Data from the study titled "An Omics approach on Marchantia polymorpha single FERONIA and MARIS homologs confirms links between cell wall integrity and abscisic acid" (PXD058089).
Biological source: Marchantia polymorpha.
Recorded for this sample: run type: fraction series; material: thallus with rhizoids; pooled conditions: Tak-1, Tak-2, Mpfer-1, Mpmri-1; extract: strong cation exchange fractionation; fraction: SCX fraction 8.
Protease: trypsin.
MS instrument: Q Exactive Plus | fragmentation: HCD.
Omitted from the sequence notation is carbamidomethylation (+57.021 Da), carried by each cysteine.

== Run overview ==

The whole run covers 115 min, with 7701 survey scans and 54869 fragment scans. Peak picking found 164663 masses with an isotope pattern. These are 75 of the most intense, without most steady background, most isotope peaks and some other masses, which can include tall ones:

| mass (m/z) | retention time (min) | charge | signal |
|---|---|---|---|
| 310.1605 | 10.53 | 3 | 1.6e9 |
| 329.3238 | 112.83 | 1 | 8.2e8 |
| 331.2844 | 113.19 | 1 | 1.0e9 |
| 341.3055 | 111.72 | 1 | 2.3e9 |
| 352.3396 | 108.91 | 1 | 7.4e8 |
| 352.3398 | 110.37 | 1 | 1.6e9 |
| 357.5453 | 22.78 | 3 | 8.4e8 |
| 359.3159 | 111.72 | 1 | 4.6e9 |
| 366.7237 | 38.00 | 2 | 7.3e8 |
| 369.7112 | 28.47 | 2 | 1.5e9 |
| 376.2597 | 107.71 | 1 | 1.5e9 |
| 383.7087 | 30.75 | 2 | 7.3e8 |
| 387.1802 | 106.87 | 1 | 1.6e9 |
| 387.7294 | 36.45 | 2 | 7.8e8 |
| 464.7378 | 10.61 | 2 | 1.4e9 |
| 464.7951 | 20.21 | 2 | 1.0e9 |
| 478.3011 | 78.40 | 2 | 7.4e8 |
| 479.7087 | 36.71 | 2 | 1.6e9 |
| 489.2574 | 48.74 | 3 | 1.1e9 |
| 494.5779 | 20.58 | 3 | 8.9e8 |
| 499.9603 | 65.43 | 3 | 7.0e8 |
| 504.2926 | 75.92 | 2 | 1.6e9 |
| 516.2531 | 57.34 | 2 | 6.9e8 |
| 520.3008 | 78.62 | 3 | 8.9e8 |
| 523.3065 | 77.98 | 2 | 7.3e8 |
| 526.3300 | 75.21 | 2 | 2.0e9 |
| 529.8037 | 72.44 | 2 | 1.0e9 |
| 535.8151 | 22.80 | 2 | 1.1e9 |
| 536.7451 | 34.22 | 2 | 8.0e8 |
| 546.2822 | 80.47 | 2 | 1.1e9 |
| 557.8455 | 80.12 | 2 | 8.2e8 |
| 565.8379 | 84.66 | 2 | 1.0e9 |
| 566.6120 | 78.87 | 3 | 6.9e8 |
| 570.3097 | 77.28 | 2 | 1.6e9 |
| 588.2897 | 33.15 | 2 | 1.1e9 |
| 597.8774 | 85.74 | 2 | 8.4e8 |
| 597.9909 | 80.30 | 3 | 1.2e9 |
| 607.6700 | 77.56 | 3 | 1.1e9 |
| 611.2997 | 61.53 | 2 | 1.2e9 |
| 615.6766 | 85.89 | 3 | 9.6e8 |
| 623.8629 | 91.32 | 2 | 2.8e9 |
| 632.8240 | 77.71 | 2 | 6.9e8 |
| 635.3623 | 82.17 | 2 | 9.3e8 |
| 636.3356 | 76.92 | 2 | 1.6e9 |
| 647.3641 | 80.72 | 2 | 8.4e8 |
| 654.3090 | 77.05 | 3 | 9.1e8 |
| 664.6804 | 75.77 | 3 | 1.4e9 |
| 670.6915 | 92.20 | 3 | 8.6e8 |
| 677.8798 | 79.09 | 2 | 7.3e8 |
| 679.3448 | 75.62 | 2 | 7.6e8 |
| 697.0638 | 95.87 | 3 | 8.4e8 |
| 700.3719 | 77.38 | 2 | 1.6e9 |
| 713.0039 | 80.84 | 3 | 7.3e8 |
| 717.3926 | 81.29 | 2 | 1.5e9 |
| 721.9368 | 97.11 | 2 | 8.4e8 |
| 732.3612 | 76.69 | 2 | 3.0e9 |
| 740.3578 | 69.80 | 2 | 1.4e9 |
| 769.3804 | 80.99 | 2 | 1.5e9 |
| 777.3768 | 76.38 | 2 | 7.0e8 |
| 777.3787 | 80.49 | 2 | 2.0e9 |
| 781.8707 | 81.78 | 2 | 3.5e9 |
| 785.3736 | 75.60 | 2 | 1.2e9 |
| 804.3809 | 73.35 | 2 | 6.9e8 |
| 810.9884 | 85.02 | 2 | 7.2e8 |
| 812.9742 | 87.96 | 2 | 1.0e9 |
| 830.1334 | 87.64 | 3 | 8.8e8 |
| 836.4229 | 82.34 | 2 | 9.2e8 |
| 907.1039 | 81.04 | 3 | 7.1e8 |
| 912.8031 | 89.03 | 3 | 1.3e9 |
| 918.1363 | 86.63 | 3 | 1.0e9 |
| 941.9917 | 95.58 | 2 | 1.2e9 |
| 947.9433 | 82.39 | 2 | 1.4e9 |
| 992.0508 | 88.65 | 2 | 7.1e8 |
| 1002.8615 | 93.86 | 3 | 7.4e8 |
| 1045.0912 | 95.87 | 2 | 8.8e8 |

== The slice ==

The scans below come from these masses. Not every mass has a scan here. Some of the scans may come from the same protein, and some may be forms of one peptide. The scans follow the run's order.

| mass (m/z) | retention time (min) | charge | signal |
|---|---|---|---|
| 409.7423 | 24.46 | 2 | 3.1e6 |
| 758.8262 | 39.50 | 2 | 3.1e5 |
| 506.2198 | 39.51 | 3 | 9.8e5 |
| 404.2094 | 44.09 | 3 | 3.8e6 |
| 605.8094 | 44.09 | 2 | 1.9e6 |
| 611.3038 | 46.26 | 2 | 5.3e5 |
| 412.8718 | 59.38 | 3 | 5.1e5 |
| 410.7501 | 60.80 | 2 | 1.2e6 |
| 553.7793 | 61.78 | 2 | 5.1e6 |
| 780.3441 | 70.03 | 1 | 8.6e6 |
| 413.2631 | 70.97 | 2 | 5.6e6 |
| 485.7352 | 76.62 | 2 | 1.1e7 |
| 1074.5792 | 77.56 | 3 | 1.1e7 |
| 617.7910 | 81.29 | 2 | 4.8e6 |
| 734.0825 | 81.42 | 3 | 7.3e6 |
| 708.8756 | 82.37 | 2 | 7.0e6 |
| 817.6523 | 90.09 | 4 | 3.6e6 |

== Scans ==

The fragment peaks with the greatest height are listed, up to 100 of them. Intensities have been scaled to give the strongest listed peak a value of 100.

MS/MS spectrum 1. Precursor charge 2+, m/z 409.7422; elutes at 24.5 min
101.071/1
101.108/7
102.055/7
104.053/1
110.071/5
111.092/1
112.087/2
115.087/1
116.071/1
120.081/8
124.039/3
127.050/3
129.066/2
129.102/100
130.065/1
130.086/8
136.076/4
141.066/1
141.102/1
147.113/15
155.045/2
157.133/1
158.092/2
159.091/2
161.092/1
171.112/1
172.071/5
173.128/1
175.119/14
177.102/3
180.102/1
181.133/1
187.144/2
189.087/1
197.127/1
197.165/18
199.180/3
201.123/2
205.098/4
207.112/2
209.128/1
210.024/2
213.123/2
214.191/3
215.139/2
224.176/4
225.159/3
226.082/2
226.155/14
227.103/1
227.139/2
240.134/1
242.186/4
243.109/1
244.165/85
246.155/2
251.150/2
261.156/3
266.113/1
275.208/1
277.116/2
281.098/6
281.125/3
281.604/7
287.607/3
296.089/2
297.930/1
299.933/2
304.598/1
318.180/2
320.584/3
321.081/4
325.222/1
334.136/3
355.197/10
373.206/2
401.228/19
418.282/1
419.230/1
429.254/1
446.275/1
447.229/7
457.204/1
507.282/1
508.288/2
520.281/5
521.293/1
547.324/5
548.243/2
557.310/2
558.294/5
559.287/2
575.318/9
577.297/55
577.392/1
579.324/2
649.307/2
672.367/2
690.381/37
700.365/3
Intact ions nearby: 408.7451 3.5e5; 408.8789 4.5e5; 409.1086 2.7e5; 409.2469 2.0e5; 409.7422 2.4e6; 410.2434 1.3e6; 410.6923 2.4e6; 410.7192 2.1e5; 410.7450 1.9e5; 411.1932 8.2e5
Peak identities:
147.113,y1
244.165,y2
373.206,y3
520.281,y4
577.297,y5
690.381,y6
242.186,b2
446.275,b4
575.318,b5
672.367,b6
129.102,y1-H2O
130.086,y1-NH3
226.155,y2-H2O
227.139,y2-NH3
355.197,y3-H2O
559.287,y5-H2O
224.176,b2-H2O
225.159,b2-NH3
557.310,b5-H2O
558.294,b5-NH3
101.108,a1
214.191,a2
418.282,a4
547.324,a5
401.228,prec-NH3 2+
171.112,int IG
177.102,int GF-CO
205.098,int GF
227.103,int EP
277.116,int FE
318.180,int IGF
334.136,int GFE
102.055,E immonium
120.081,F immonium
Best match: KIGFEPK
ID confidence: high, 99%
Close rivals: none found

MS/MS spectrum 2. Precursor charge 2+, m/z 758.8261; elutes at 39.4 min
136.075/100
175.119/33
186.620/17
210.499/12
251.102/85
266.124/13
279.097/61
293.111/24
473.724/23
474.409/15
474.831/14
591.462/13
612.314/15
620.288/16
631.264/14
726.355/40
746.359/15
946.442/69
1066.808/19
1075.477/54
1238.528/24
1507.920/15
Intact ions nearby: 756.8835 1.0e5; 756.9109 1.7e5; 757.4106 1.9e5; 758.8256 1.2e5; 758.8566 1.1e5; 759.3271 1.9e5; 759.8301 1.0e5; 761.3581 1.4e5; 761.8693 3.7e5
Peak identities:
175.119,y1
612.314,y5
726.355,y6
946.442,y8
473.724,y8 2+
1075.477,y9
1238.528,y10
279.097,b2
251.102,a2
293.111,int YE
136.075,Y immonium
Best match: DYYEGYNSNVHR
ID confidence: high, 99%
Close rivals: none found

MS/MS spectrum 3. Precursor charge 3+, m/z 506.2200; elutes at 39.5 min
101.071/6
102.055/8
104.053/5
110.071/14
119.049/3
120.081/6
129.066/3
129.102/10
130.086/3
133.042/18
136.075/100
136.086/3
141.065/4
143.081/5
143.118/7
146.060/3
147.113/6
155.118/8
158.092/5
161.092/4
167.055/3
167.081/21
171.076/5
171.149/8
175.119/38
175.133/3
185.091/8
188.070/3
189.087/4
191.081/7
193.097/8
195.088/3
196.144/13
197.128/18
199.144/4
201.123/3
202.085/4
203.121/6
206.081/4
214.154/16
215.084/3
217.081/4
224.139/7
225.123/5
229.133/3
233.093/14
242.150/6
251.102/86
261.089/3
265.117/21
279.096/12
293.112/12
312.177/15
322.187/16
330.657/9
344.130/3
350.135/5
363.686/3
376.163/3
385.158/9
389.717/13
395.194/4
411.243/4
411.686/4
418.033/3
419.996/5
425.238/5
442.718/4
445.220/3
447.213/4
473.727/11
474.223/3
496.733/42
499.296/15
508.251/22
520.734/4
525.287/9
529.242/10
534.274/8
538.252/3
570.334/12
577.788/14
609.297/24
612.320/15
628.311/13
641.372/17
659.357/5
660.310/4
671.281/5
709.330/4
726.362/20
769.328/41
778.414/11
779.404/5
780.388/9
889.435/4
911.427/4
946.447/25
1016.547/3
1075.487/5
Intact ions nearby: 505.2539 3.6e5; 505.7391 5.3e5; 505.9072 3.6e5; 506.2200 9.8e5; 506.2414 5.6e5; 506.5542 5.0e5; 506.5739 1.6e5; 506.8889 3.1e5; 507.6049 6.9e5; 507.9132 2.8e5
Same neutral mass as scan 2, at another charge and at about the same time. Recurring here: that scan's b2, y1, y5, y6, y8, y8 2+ and y9.
Peak identities:
175.119,y1
312.177,y2
411.243,y3
525.287,y4
612.320,y5
726.362,y6
363.686,y6 2+
889.435,y7
445.220,y7 2+
946.447,y8
473.727,y8 2+
1075.487,y9
538.252,y9 2+
279.096,b2
158.092,y1-NH3
709.330,y6-NH3
529.242,y9-H2O 2+
261.089,b2-H2O
251.102,a2
350.135,int YEG
102.055,E immonium
110.071,H immonium
136.075,Y immonium
Best match: DYYEGYNSNVHR
ID confidence: high, 99%
Close rivals: none found

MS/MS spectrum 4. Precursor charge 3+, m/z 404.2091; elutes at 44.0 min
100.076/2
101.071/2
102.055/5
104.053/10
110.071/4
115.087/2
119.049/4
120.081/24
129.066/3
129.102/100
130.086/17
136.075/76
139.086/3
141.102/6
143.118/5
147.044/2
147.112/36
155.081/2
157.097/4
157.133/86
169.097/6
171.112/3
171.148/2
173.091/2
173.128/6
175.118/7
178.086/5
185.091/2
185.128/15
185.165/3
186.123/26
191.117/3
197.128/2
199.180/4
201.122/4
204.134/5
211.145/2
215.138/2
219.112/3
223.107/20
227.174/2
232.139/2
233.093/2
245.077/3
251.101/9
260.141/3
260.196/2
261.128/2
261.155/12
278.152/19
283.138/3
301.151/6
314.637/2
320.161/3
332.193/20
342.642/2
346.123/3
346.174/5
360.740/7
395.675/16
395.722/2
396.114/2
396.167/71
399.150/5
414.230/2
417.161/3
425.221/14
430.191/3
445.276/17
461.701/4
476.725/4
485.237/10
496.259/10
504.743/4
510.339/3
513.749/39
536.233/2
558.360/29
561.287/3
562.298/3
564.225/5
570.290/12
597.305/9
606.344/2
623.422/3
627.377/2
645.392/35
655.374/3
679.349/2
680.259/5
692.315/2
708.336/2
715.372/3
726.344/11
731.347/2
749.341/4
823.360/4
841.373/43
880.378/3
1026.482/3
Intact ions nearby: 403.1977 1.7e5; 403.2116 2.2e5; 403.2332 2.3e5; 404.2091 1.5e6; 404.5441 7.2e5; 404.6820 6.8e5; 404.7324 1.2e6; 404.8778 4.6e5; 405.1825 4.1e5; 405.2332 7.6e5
Peak identities:
147.112,y1
278.152,y2
425.221,y3
496.259,y4
597.305,y5
726.344,y6
841.373,y7
485.237,y8 2+
1026.482,y9
513.749,y9 2+
570.290,y10 2+
185.128,b2
129.102,y1-H2O
130.086,y1-NH3
260.141,y2-H2O
261.128,y2-NH3
708.336,y6-H2O
823.360,y7-H2O
476.725,y8-NH3 2+
504.743,y9-H2O 2+
561.287,y10-H2O 2+
157.133,a2
301.151,int GKD
320.161,int TAF
346.123,int DET
414.230,int LGKD
417.161,int DETA
430.191,int GKDE
102.055,E immonium
104.053,M immonium
120.081,F immonium
Best match: ALGKDETAFMK
ID confidence: high, 99%
Close rivals: none found
Likely interfering peptide: YSLLAGGK (2+, m/z 404.73): y2 204.134, b2 251.101, y3 261.155, y4 332.193, y5 445.276, y6 558.360, y7 645.392

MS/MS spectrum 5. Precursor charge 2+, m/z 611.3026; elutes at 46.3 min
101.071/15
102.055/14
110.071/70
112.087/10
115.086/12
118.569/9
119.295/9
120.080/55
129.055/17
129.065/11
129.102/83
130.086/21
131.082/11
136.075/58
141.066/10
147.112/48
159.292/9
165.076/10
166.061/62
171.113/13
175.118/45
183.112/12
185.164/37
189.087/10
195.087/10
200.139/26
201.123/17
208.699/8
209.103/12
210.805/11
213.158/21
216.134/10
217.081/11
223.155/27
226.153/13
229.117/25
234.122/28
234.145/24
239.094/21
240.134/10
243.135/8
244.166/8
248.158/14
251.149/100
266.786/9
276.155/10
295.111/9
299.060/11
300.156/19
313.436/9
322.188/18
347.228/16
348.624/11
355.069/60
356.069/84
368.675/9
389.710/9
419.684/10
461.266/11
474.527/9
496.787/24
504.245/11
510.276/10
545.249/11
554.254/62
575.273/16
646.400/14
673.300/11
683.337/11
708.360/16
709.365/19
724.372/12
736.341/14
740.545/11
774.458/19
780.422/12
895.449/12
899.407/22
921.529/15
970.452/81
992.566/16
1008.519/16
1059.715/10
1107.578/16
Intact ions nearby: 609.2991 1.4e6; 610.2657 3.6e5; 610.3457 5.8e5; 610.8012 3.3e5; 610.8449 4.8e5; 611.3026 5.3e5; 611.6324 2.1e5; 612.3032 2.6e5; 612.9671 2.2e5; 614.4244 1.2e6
Peak identities:
147.112,y1
234.145,y2
347.228,y3
736.341,y6
368.675,y6 2+
899.407,y7
970.452,y8
554.254,y9 2+
251.149,b2
322.188,b3
129.102,y1-H2O
130.086,y1-NH3
216.134,y2-H2O
545.249,y9-H2O 2+
223.155,a2
102.055,E immonium
110.071,H immonium
136.075,Y immonium
Best match: IHAYEMELSK via the M+1 peak
ID confidence: high, 99%
Close rivals: none found

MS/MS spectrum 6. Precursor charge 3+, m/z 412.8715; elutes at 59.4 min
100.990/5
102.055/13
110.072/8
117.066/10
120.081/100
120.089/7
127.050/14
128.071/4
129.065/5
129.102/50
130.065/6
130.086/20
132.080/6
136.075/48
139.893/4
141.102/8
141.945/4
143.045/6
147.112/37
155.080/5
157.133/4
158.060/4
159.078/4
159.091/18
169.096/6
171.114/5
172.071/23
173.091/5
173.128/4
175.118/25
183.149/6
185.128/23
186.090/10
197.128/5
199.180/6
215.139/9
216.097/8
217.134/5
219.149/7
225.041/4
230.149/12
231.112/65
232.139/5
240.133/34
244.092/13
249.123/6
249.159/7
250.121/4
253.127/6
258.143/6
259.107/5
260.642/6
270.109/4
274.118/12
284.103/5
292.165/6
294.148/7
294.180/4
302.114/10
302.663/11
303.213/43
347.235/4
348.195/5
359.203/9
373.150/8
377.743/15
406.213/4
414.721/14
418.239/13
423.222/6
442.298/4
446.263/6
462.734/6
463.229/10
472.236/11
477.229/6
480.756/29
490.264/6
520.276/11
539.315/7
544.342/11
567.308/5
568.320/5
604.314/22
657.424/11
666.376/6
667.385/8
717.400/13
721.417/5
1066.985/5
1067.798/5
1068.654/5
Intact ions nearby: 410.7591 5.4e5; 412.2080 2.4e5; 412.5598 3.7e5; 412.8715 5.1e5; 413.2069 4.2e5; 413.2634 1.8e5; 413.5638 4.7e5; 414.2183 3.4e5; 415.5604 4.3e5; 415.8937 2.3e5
Peak identities:
175.118,y1
303.213,y2
418.239,y3
604.314,y4
302.663,y4 2+
717.400,y5
359.203,y5 2+
294.148,y4-NH3 2+
414.721,y6-H2O 2+
472.236,y7-NH3 2+
259.107,b2-H2O
373.150,b3-H2O
102.055,a1
249.123,a2
120.081,F immonium
159.091,W immonium
Best match: EFNELWDKR
ID confidence: high, 99%
Close rivals: none found

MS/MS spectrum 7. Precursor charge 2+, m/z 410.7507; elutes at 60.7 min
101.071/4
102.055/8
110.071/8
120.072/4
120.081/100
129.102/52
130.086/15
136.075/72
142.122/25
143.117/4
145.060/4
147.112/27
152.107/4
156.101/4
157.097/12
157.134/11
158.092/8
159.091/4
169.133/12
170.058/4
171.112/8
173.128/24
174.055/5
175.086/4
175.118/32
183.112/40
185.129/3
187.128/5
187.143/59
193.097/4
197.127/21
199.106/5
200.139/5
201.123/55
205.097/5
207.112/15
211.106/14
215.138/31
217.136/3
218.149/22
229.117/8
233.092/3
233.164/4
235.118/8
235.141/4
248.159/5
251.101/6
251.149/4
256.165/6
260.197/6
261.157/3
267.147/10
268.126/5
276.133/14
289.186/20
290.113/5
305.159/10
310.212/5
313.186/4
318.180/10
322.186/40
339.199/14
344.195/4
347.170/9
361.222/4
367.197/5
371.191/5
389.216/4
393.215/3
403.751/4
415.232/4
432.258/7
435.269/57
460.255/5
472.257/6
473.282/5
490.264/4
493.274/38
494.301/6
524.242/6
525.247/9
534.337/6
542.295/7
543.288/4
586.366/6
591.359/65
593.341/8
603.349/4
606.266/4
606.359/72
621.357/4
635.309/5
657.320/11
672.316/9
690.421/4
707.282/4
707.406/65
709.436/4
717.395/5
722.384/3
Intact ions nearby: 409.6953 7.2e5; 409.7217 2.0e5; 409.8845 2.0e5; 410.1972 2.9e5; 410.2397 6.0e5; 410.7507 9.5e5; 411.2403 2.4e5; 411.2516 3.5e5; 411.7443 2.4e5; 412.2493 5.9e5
Peak identities:
147.112,y1
218.149,y2
289.186,y3
493.274,y5
606.359,y6
707.406,y7
215.138,b2
603.349,b6
129.102,y1-H2O
130.086,y1-NH3
200.139,y2-H2O
201.123,y2-NH3
197.127,b2-H2O
310.212,b3-H2O
187.143,a2
276.133,int GFA
318.180,int LGF
347.170,int GFAA
389.216,int LGFA
120.081,F immonium
Best match: ITLGFAAK
ID confidence: high, 99%
Close rivals: none found

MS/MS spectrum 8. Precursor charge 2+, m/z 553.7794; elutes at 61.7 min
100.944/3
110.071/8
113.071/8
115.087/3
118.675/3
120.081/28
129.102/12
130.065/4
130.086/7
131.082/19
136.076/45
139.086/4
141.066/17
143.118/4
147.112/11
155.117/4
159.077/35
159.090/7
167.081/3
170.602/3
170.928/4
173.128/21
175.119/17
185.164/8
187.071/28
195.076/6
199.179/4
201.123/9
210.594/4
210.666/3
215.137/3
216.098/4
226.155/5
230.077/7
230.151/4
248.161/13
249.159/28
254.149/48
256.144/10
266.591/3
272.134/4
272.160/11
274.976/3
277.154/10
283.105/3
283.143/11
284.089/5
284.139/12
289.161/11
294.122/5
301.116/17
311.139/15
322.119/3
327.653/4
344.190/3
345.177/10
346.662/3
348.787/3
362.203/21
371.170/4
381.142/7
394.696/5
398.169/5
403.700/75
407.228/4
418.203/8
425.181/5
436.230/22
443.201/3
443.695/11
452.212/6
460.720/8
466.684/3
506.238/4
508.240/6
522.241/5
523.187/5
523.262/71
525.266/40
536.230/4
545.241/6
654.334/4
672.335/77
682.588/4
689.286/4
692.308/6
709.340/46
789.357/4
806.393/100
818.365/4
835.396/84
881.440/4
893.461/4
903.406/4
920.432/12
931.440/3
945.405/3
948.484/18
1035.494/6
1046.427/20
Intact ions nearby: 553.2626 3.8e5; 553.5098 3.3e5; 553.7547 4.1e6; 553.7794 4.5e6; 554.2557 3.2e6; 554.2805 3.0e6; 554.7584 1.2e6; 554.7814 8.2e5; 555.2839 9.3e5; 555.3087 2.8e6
Peak identities:
147.112,y1
248.161,y2
362.203,y3
525.266,y4
672.335,y5
835.396,y6
418.203,y6 2+
948.484,y7
159.077,b2
272.160,b3
129.102,y1-H2O
130.086,y1-NH3
230.151,y2-H2O
344.190,y3-H2O
345.177,y3-NH3
508.240,y4-NH3
818.365,y6-NH3
141.066,b2-H2O
254.149,b3-H2O
131.082,a2
425.181,int FYN
120.081,F immonium
136.076,Y immonium
Best match: ASLYFYNTK
ID confidence: high, 99%
Close rivals: none found
Likely interfering peptide: ADNPWSFNR (2+, m/z 553.75): y1 175.119, b2 187.071, y2 289.161, b3 301.116, b4 398.169, y3 436.230, y4 523.262, y5 709.340, y6 806.393, y7 920.432

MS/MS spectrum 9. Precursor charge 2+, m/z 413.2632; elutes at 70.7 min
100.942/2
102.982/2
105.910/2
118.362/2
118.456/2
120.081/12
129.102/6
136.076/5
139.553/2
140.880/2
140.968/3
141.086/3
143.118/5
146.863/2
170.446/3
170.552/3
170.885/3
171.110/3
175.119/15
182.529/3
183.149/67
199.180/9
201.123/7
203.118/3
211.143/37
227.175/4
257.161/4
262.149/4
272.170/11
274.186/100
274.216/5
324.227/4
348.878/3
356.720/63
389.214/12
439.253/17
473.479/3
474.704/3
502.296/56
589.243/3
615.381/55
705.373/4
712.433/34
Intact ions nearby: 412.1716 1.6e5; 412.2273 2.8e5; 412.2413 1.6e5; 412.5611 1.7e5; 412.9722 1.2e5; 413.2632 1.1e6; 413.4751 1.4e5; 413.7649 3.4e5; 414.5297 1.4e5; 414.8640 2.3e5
Peak identities:
175.119,y1
274.186,y2
389.214,y3
502.296,y4
615.381,y5
712.433,y6
356.720,y6 2+
211.143,b2
324.227,b3
257.161,y2-NH3
183.149,a2
199.180,int IL-CO
227.175,int IL
439.253,int PILD
Best match: LPILDVR
ID confidence: high, 99%
Close rivals: none found

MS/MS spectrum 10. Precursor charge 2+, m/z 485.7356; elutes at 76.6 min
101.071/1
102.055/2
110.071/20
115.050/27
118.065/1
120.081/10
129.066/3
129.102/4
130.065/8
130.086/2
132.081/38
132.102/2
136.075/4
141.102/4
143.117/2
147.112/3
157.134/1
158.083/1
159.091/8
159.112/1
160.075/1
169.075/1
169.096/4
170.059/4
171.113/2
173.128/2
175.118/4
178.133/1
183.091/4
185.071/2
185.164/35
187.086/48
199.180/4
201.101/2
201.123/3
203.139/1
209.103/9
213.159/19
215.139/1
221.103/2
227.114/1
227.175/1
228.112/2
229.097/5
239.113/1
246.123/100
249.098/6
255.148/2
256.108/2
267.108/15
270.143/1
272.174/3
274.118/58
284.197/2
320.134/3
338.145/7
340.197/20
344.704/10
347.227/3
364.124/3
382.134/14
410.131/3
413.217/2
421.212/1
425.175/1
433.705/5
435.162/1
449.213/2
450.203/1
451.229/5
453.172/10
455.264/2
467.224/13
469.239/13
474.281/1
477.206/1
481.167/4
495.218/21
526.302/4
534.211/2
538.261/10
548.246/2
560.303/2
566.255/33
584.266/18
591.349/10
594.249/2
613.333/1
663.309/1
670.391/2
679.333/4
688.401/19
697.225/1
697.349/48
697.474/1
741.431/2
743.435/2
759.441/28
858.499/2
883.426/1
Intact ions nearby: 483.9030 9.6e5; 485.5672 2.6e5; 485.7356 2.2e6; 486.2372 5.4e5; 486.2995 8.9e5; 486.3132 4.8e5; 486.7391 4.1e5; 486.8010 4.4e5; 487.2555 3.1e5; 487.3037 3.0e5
Peak identities:
132.102,y1
203.139,y2
340.197,y3
469.239,y4
584.266,y5
697.349,y6
883.426,y7
274.118,b2
451.229,y4-H2O
566.255,y5-H2O
679.333,y6-H2O
256.108,b2-H2O
246.123,a2
209.103,int HA
239.113,int EH-CO
249.098,int EH-H2O
267.108,int EH
320.134,int EHA-H2O
338.145,int EHA
364.124,int DEH-H2O
382.134,int DEH
453.172,int DEHA
495.218,int LDEH
102.055,E immonium
110.071,H immonium
159.091,W immonium
Best match: SWLDEHAL
ID confidence: high, 99%
Close rivals: none found
Likely interfering peptide: LVAPPFLSK (2+, m/z 486.30): y1 147.112, b2 213.159, b3 284.197, y3 347.227, y5 591.349, y6 688.401, y7 759.441

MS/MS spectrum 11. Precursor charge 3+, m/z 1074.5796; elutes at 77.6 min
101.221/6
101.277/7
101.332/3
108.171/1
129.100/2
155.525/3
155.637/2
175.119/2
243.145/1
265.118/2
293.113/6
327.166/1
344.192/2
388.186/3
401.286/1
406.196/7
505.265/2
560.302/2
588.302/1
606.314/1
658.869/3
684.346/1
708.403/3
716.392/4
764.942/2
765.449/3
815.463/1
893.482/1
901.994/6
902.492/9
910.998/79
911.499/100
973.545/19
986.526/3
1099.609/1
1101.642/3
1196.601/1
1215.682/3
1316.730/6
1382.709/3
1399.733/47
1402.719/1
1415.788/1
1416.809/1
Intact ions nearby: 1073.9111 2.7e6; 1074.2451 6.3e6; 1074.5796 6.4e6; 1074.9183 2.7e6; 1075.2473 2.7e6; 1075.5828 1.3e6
Peak identities: nothing assigned
Best match: unknown

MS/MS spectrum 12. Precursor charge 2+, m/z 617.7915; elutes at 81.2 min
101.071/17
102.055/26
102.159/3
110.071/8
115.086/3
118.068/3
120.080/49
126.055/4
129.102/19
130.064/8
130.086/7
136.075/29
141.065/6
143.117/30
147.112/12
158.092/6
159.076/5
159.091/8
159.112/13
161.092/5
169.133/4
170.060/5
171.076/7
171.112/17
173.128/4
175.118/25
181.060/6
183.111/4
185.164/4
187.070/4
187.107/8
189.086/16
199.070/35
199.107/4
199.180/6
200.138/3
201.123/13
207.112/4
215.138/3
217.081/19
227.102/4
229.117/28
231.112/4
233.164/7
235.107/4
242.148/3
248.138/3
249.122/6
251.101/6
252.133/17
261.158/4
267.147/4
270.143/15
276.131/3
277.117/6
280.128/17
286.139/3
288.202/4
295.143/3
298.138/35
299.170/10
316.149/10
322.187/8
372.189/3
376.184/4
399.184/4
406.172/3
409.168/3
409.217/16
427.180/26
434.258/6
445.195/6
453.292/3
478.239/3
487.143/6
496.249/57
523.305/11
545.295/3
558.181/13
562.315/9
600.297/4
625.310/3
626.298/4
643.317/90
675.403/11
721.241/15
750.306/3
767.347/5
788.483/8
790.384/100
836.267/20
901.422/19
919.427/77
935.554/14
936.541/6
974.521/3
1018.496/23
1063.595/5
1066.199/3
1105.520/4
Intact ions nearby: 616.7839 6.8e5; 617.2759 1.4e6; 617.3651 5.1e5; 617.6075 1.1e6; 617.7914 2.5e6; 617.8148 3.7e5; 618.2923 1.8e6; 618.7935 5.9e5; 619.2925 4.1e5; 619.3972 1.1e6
Peak identities:
175.118,y1
322.187,y2
409.217,y3
496.249,y4
643.317,y5
790.384,y6
919.427,y7
1018.496,y8
1105.520,y9
217.081,b2
316.149,b3
445.195,b4
158.092,y1-NH3
478.239,y4-H2O
625.310,y5-H2O
901.422,y7-H2O
199.070,b2-H2O
298.138,b3-H2O
427.180,b4-H2O
102.055,a1
189.086,a2
159.112,int SV-CO
187.107,int SV
201.123,int VE-CO
207.112,int FS-CO
229.117,int VE
235.107,int FS
249.122,int EF-CO
267.147,int FF-CO
277.117,int EF
295.143,int FF
376.184,int VEF
120.080,F immonium
Best match: ESVEFFSSFR
ID confidence: high, 99%
Close rivals: none found

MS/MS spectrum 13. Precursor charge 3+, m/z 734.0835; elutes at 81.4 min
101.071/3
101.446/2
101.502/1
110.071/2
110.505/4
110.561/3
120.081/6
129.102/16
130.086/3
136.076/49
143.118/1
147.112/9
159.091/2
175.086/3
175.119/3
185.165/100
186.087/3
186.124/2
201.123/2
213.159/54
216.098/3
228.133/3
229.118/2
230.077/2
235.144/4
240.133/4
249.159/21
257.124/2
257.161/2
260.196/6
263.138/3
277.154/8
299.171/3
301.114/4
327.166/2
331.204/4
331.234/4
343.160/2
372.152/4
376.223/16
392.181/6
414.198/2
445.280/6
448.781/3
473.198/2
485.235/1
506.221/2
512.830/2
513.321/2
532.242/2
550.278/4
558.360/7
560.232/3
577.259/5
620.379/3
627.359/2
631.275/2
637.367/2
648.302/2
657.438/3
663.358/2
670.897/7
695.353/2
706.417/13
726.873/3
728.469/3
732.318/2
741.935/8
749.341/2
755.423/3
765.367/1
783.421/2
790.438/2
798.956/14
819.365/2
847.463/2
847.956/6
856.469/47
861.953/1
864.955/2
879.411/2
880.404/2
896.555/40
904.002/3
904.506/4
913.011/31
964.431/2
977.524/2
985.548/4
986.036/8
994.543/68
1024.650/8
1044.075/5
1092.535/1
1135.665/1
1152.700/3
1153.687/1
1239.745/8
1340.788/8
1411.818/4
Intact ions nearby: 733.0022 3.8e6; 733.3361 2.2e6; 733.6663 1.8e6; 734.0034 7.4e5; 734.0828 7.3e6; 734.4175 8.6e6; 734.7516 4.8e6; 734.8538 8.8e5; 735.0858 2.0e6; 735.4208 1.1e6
Peak identities:
147.112,y1
260.196,y2
331.234,y3
445.280,y4
558.360,y5
728.469,y7
896.555,y9
448.781,y9 2+
1024.650,y10
512.830,y10 2+
1152.700,y11
1239.745,y12
620.379,y12 2+
1340.788,y13
670.897,y13 2+
1411.818,y14
706.417,y14 2+
741.935,y15 2+
798.956,y16 2+
856.469,y17 2+
913.011,y18 2+
994.543,y19 2+
1044.075,y20 2+
213.159,b2
376.223,b3
129.102,y1-H2O
130.086,y1-NH3
790.438,y16-NH3 2+
847.463,y17-H2O 2+
847.956,y17-NH3 2+
904.002,y18-H2O 2+
904.506,y18-NH3 2+
986.036,y19-NH3 2+
185.165,a2
186.087,int NA
201.123,int LD-CO
216.098,int SQ
228.133,int LN
229.118,int LD
230.077,int DN
235.144,int VY-CO
240.133,int PAA
249.159,int YL-CO
257.124,int NAA
257.161,int QK
263.138,int VY
277.154,int YL
299.171,int LNA
301.114,int DNA
343.160,int LDN
372.152,int DNAA
392.181,int YLD
414.198,int LDNA
506.221,int YLDN
101.071,Q immonium
136.076,Y immonium
Best match: LVYLDNAATSQKPAAVLNALK
ID confidence: high, 99%
Close rivals: none found

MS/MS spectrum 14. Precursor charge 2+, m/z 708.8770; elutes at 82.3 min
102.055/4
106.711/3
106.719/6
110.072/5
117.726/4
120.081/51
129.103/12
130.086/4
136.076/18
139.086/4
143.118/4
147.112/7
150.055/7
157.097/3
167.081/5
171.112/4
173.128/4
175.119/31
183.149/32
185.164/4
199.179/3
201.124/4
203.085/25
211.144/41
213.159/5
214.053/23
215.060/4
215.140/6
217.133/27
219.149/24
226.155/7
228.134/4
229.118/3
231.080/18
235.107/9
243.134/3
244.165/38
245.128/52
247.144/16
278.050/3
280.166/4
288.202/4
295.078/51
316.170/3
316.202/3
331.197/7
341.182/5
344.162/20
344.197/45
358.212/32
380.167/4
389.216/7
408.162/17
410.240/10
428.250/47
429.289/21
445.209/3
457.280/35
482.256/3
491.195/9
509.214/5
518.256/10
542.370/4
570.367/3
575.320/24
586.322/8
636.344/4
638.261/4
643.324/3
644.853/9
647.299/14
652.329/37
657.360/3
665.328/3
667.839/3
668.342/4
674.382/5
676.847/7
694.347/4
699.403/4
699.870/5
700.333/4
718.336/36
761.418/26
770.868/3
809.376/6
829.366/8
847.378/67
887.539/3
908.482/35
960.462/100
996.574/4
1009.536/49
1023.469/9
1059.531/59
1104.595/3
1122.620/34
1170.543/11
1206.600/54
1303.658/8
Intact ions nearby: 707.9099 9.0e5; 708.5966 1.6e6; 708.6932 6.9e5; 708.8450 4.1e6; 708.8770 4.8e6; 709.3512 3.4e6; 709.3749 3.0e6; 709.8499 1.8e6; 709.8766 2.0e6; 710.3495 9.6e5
Peak identities:
175.119,y1
389.216,y3
518.256,y4
647.299,y5
718.336,y6
847.378,y7
960.462,y8
1059.531,y9
1206.600,y10
1303.658,y11
652.329,y11 2+
211.144,b2
358.212,b3
457.280,b4
570.367,b5
699.403,b6
829.366,y7-H2O
643.324,y11-H2O 2+
183.149,a2
429.289,a4
542.370,a5
699.870,prec-H2O 2+
185.164,int VI-CO
201.124,int EV-CO
213.159,int VI
215.140,int IE-CO
217.133,int PF-CO
219.149,int FV-CO
229.118,int EV
243.134,int IE
245.128,int PF
247.144,int FV
344.197,int PFV
586.322,int PFVIE
657.360,int PFVIEA
102.055,E immonium
120.081,F immonium
Best match: LPFVIEAEEVDR
ID confidence: fairly high, 90%
Close rivals: none found
Likely interfering peptide: M(ox)M(ox)LTFSVFPSPK (2+, m/z 708.85): y1 147.112, y2 244.165, b2 295.078, y3 331.197, b3 408.162, y4 428.250, y5 575.320, y6 674.382, y7 761.418, y8 908.482, y9 1009.536, y10 1122.620

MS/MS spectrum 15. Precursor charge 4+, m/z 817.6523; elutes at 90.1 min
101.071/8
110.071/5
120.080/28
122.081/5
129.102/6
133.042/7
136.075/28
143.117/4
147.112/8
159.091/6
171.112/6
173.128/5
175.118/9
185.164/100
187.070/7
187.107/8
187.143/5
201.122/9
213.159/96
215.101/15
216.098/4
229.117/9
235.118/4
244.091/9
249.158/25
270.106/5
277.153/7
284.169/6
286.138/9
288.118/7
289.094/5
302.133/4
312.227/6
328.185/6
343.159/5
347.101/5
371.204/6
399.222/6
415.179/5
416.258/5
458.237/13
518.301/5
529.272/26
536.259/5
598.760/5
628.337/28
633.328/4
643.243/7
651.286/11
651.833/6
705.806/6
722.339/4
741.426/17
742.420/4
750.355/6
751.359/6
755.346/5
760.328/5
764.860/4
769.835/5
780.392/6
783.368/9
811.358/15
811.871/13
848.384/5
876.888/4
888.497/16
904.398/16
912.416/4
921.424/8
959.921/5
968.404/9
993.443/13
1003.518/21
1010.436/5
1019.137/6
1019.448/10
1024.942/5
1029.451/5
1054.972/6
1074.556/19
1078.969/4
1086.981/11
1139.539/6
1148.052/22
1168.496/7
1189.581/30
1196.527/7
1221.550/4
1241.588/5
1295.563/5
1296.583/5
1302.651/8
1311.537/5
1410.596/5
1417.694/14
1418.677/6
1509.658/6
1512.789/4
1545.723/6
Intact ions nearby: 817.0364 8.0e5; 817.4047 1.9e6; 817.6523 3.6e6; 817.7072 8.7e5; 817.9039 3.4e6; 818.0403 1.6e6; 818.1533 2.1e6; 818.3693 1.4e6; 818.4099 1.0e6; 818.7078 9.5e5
Peak identities:
147.112,y1
284.169,y2
371.204,y3
458.237,y4
529.272,y5
628.337,y6
741.426,y7
888.497,y8
1003.518,y9
1074.556,y10
1189.581,y11
1302.651,y12
651.833,y12 2+
1417.694,y13
1148.052,y21 2+
213.159,b2
312.227,b3
811.871,b15 2+
129.102,y1-H2O
764.860,y14-NH3 2+
1139.539,y21-NH3 2+
185.164,a2
143.117,int AV-CO
171.112,int AV
187.070,int DA
187.107,int SV
201.122,int DL-CO
215.101,int VD
216.098,int QS
229.117,int DL
235.118,int PH
244.091,int QD
286.138,int VDA
289.094,int CQ
328.185,int LVD
343.159,int DVQ
347.101,int DAC
399.222,int LVDA
415.179,int DLDA
651.286,int PHMAVD
101.071,Q immonium
110.071,H immonium
120.080,F immonium
133.042,C(cam) immonium
Best match: VLVDACQSVPHMAVDVQDLDADFLVASSHK via the M+1 peak
ID confidence: high, 99%
Close rivals: none found

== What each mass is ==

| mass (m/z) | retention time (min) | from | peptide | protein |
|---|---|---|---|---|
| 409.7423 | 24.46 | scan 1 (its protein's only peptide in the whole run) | KIGFEPK | Peptidase A1 domain-containing protein (A0AAF6B4M7) (rests on one peptide) |
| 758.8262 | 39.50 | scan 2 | DYYEGYNSNVHR | cysteine desulfurase (A0AAF6BLM7) |
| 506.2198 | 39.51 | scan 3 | DYYEGYNSNVHR | cysteine desulfurase (A0AAF6BLM7) |
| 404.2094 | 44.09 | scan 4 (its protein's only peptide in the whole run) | ALGKDETAFMK | NADH:ubiquinone reductase (non-electrogenic) (A0A176WFG8) (rests on one peptide) |
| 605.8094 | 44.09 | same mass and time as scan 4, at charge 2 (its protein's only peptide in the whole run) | ALGKDETAFMK | NADH:ubiquinone reductase (non-electrogenic) (A0A176WFG8) (rests on one peptide) |
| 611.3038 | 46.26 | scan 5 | IHAYEMELSK via the M+1 peak | cysteine desulfurase (A0AAF6BLM7) |
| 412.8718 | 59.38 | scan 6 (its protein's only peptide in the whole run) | EFNELWDKR | Uncharacterized protein (A0A176VK05) (rests on one peptide) |
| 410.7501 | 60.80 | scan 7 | ITLGFAAK | AB hydrolase-1 domain-containing protein (A0AAF6BLQ7) |
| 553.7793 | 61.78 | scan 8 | ASLYFYNTK | cysteine desulfurase (A0AAF6BLM7) |
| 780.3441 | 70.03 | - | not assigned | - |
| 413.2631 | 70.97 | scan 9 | LPILDVR | AB hydrolase-1 domain-containing protein (A0AAF6BLQ7) |
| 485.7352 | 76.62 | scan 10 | SWLDEHAL | AB hydrolase-1 domain-containing protein (A0AAF6BLQ7) |
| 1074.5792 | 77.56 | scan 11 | not assigned | - |
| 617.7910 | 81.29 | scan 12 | ESVEFFSSFR | cysteine desulfurase (A0AAF6BLM7) |
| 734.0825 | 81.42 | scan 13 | LVYLDNAATSQKPAAVLNALK | cysteine desulfurase (A0AAF6BLM7) |
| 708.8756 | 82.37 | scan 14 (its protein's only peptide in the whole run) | LPFVIEAEEVDR | cytidine deaminase (A0A176W594) (rests on one peptide) |
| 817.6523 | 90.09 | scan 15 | VLVDACQSVPHMAVDVQDLDADFLVASSHK via the M+1 peak | cysteine desulfurase (A0AAF6BLM7) |

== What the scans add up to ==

- Scans 2, 3, 5, 8, 12, 13 and 15: 6 peptides of cysteine desulfurase (Mp_5g23930, A0AAF6BLM7). These scans cover residues 116-148, 289-318, 393-402, 478-486 and 498-507 of its 507 residues.
- Scans 7, 9 and 10: 3 peptides of AB hydrolase-1 domain-containing protein (Mp_5g24160, A0AAF6BLQ7). These scans cover residues 256-263, 299-305 and 375-382 of its 382 residues.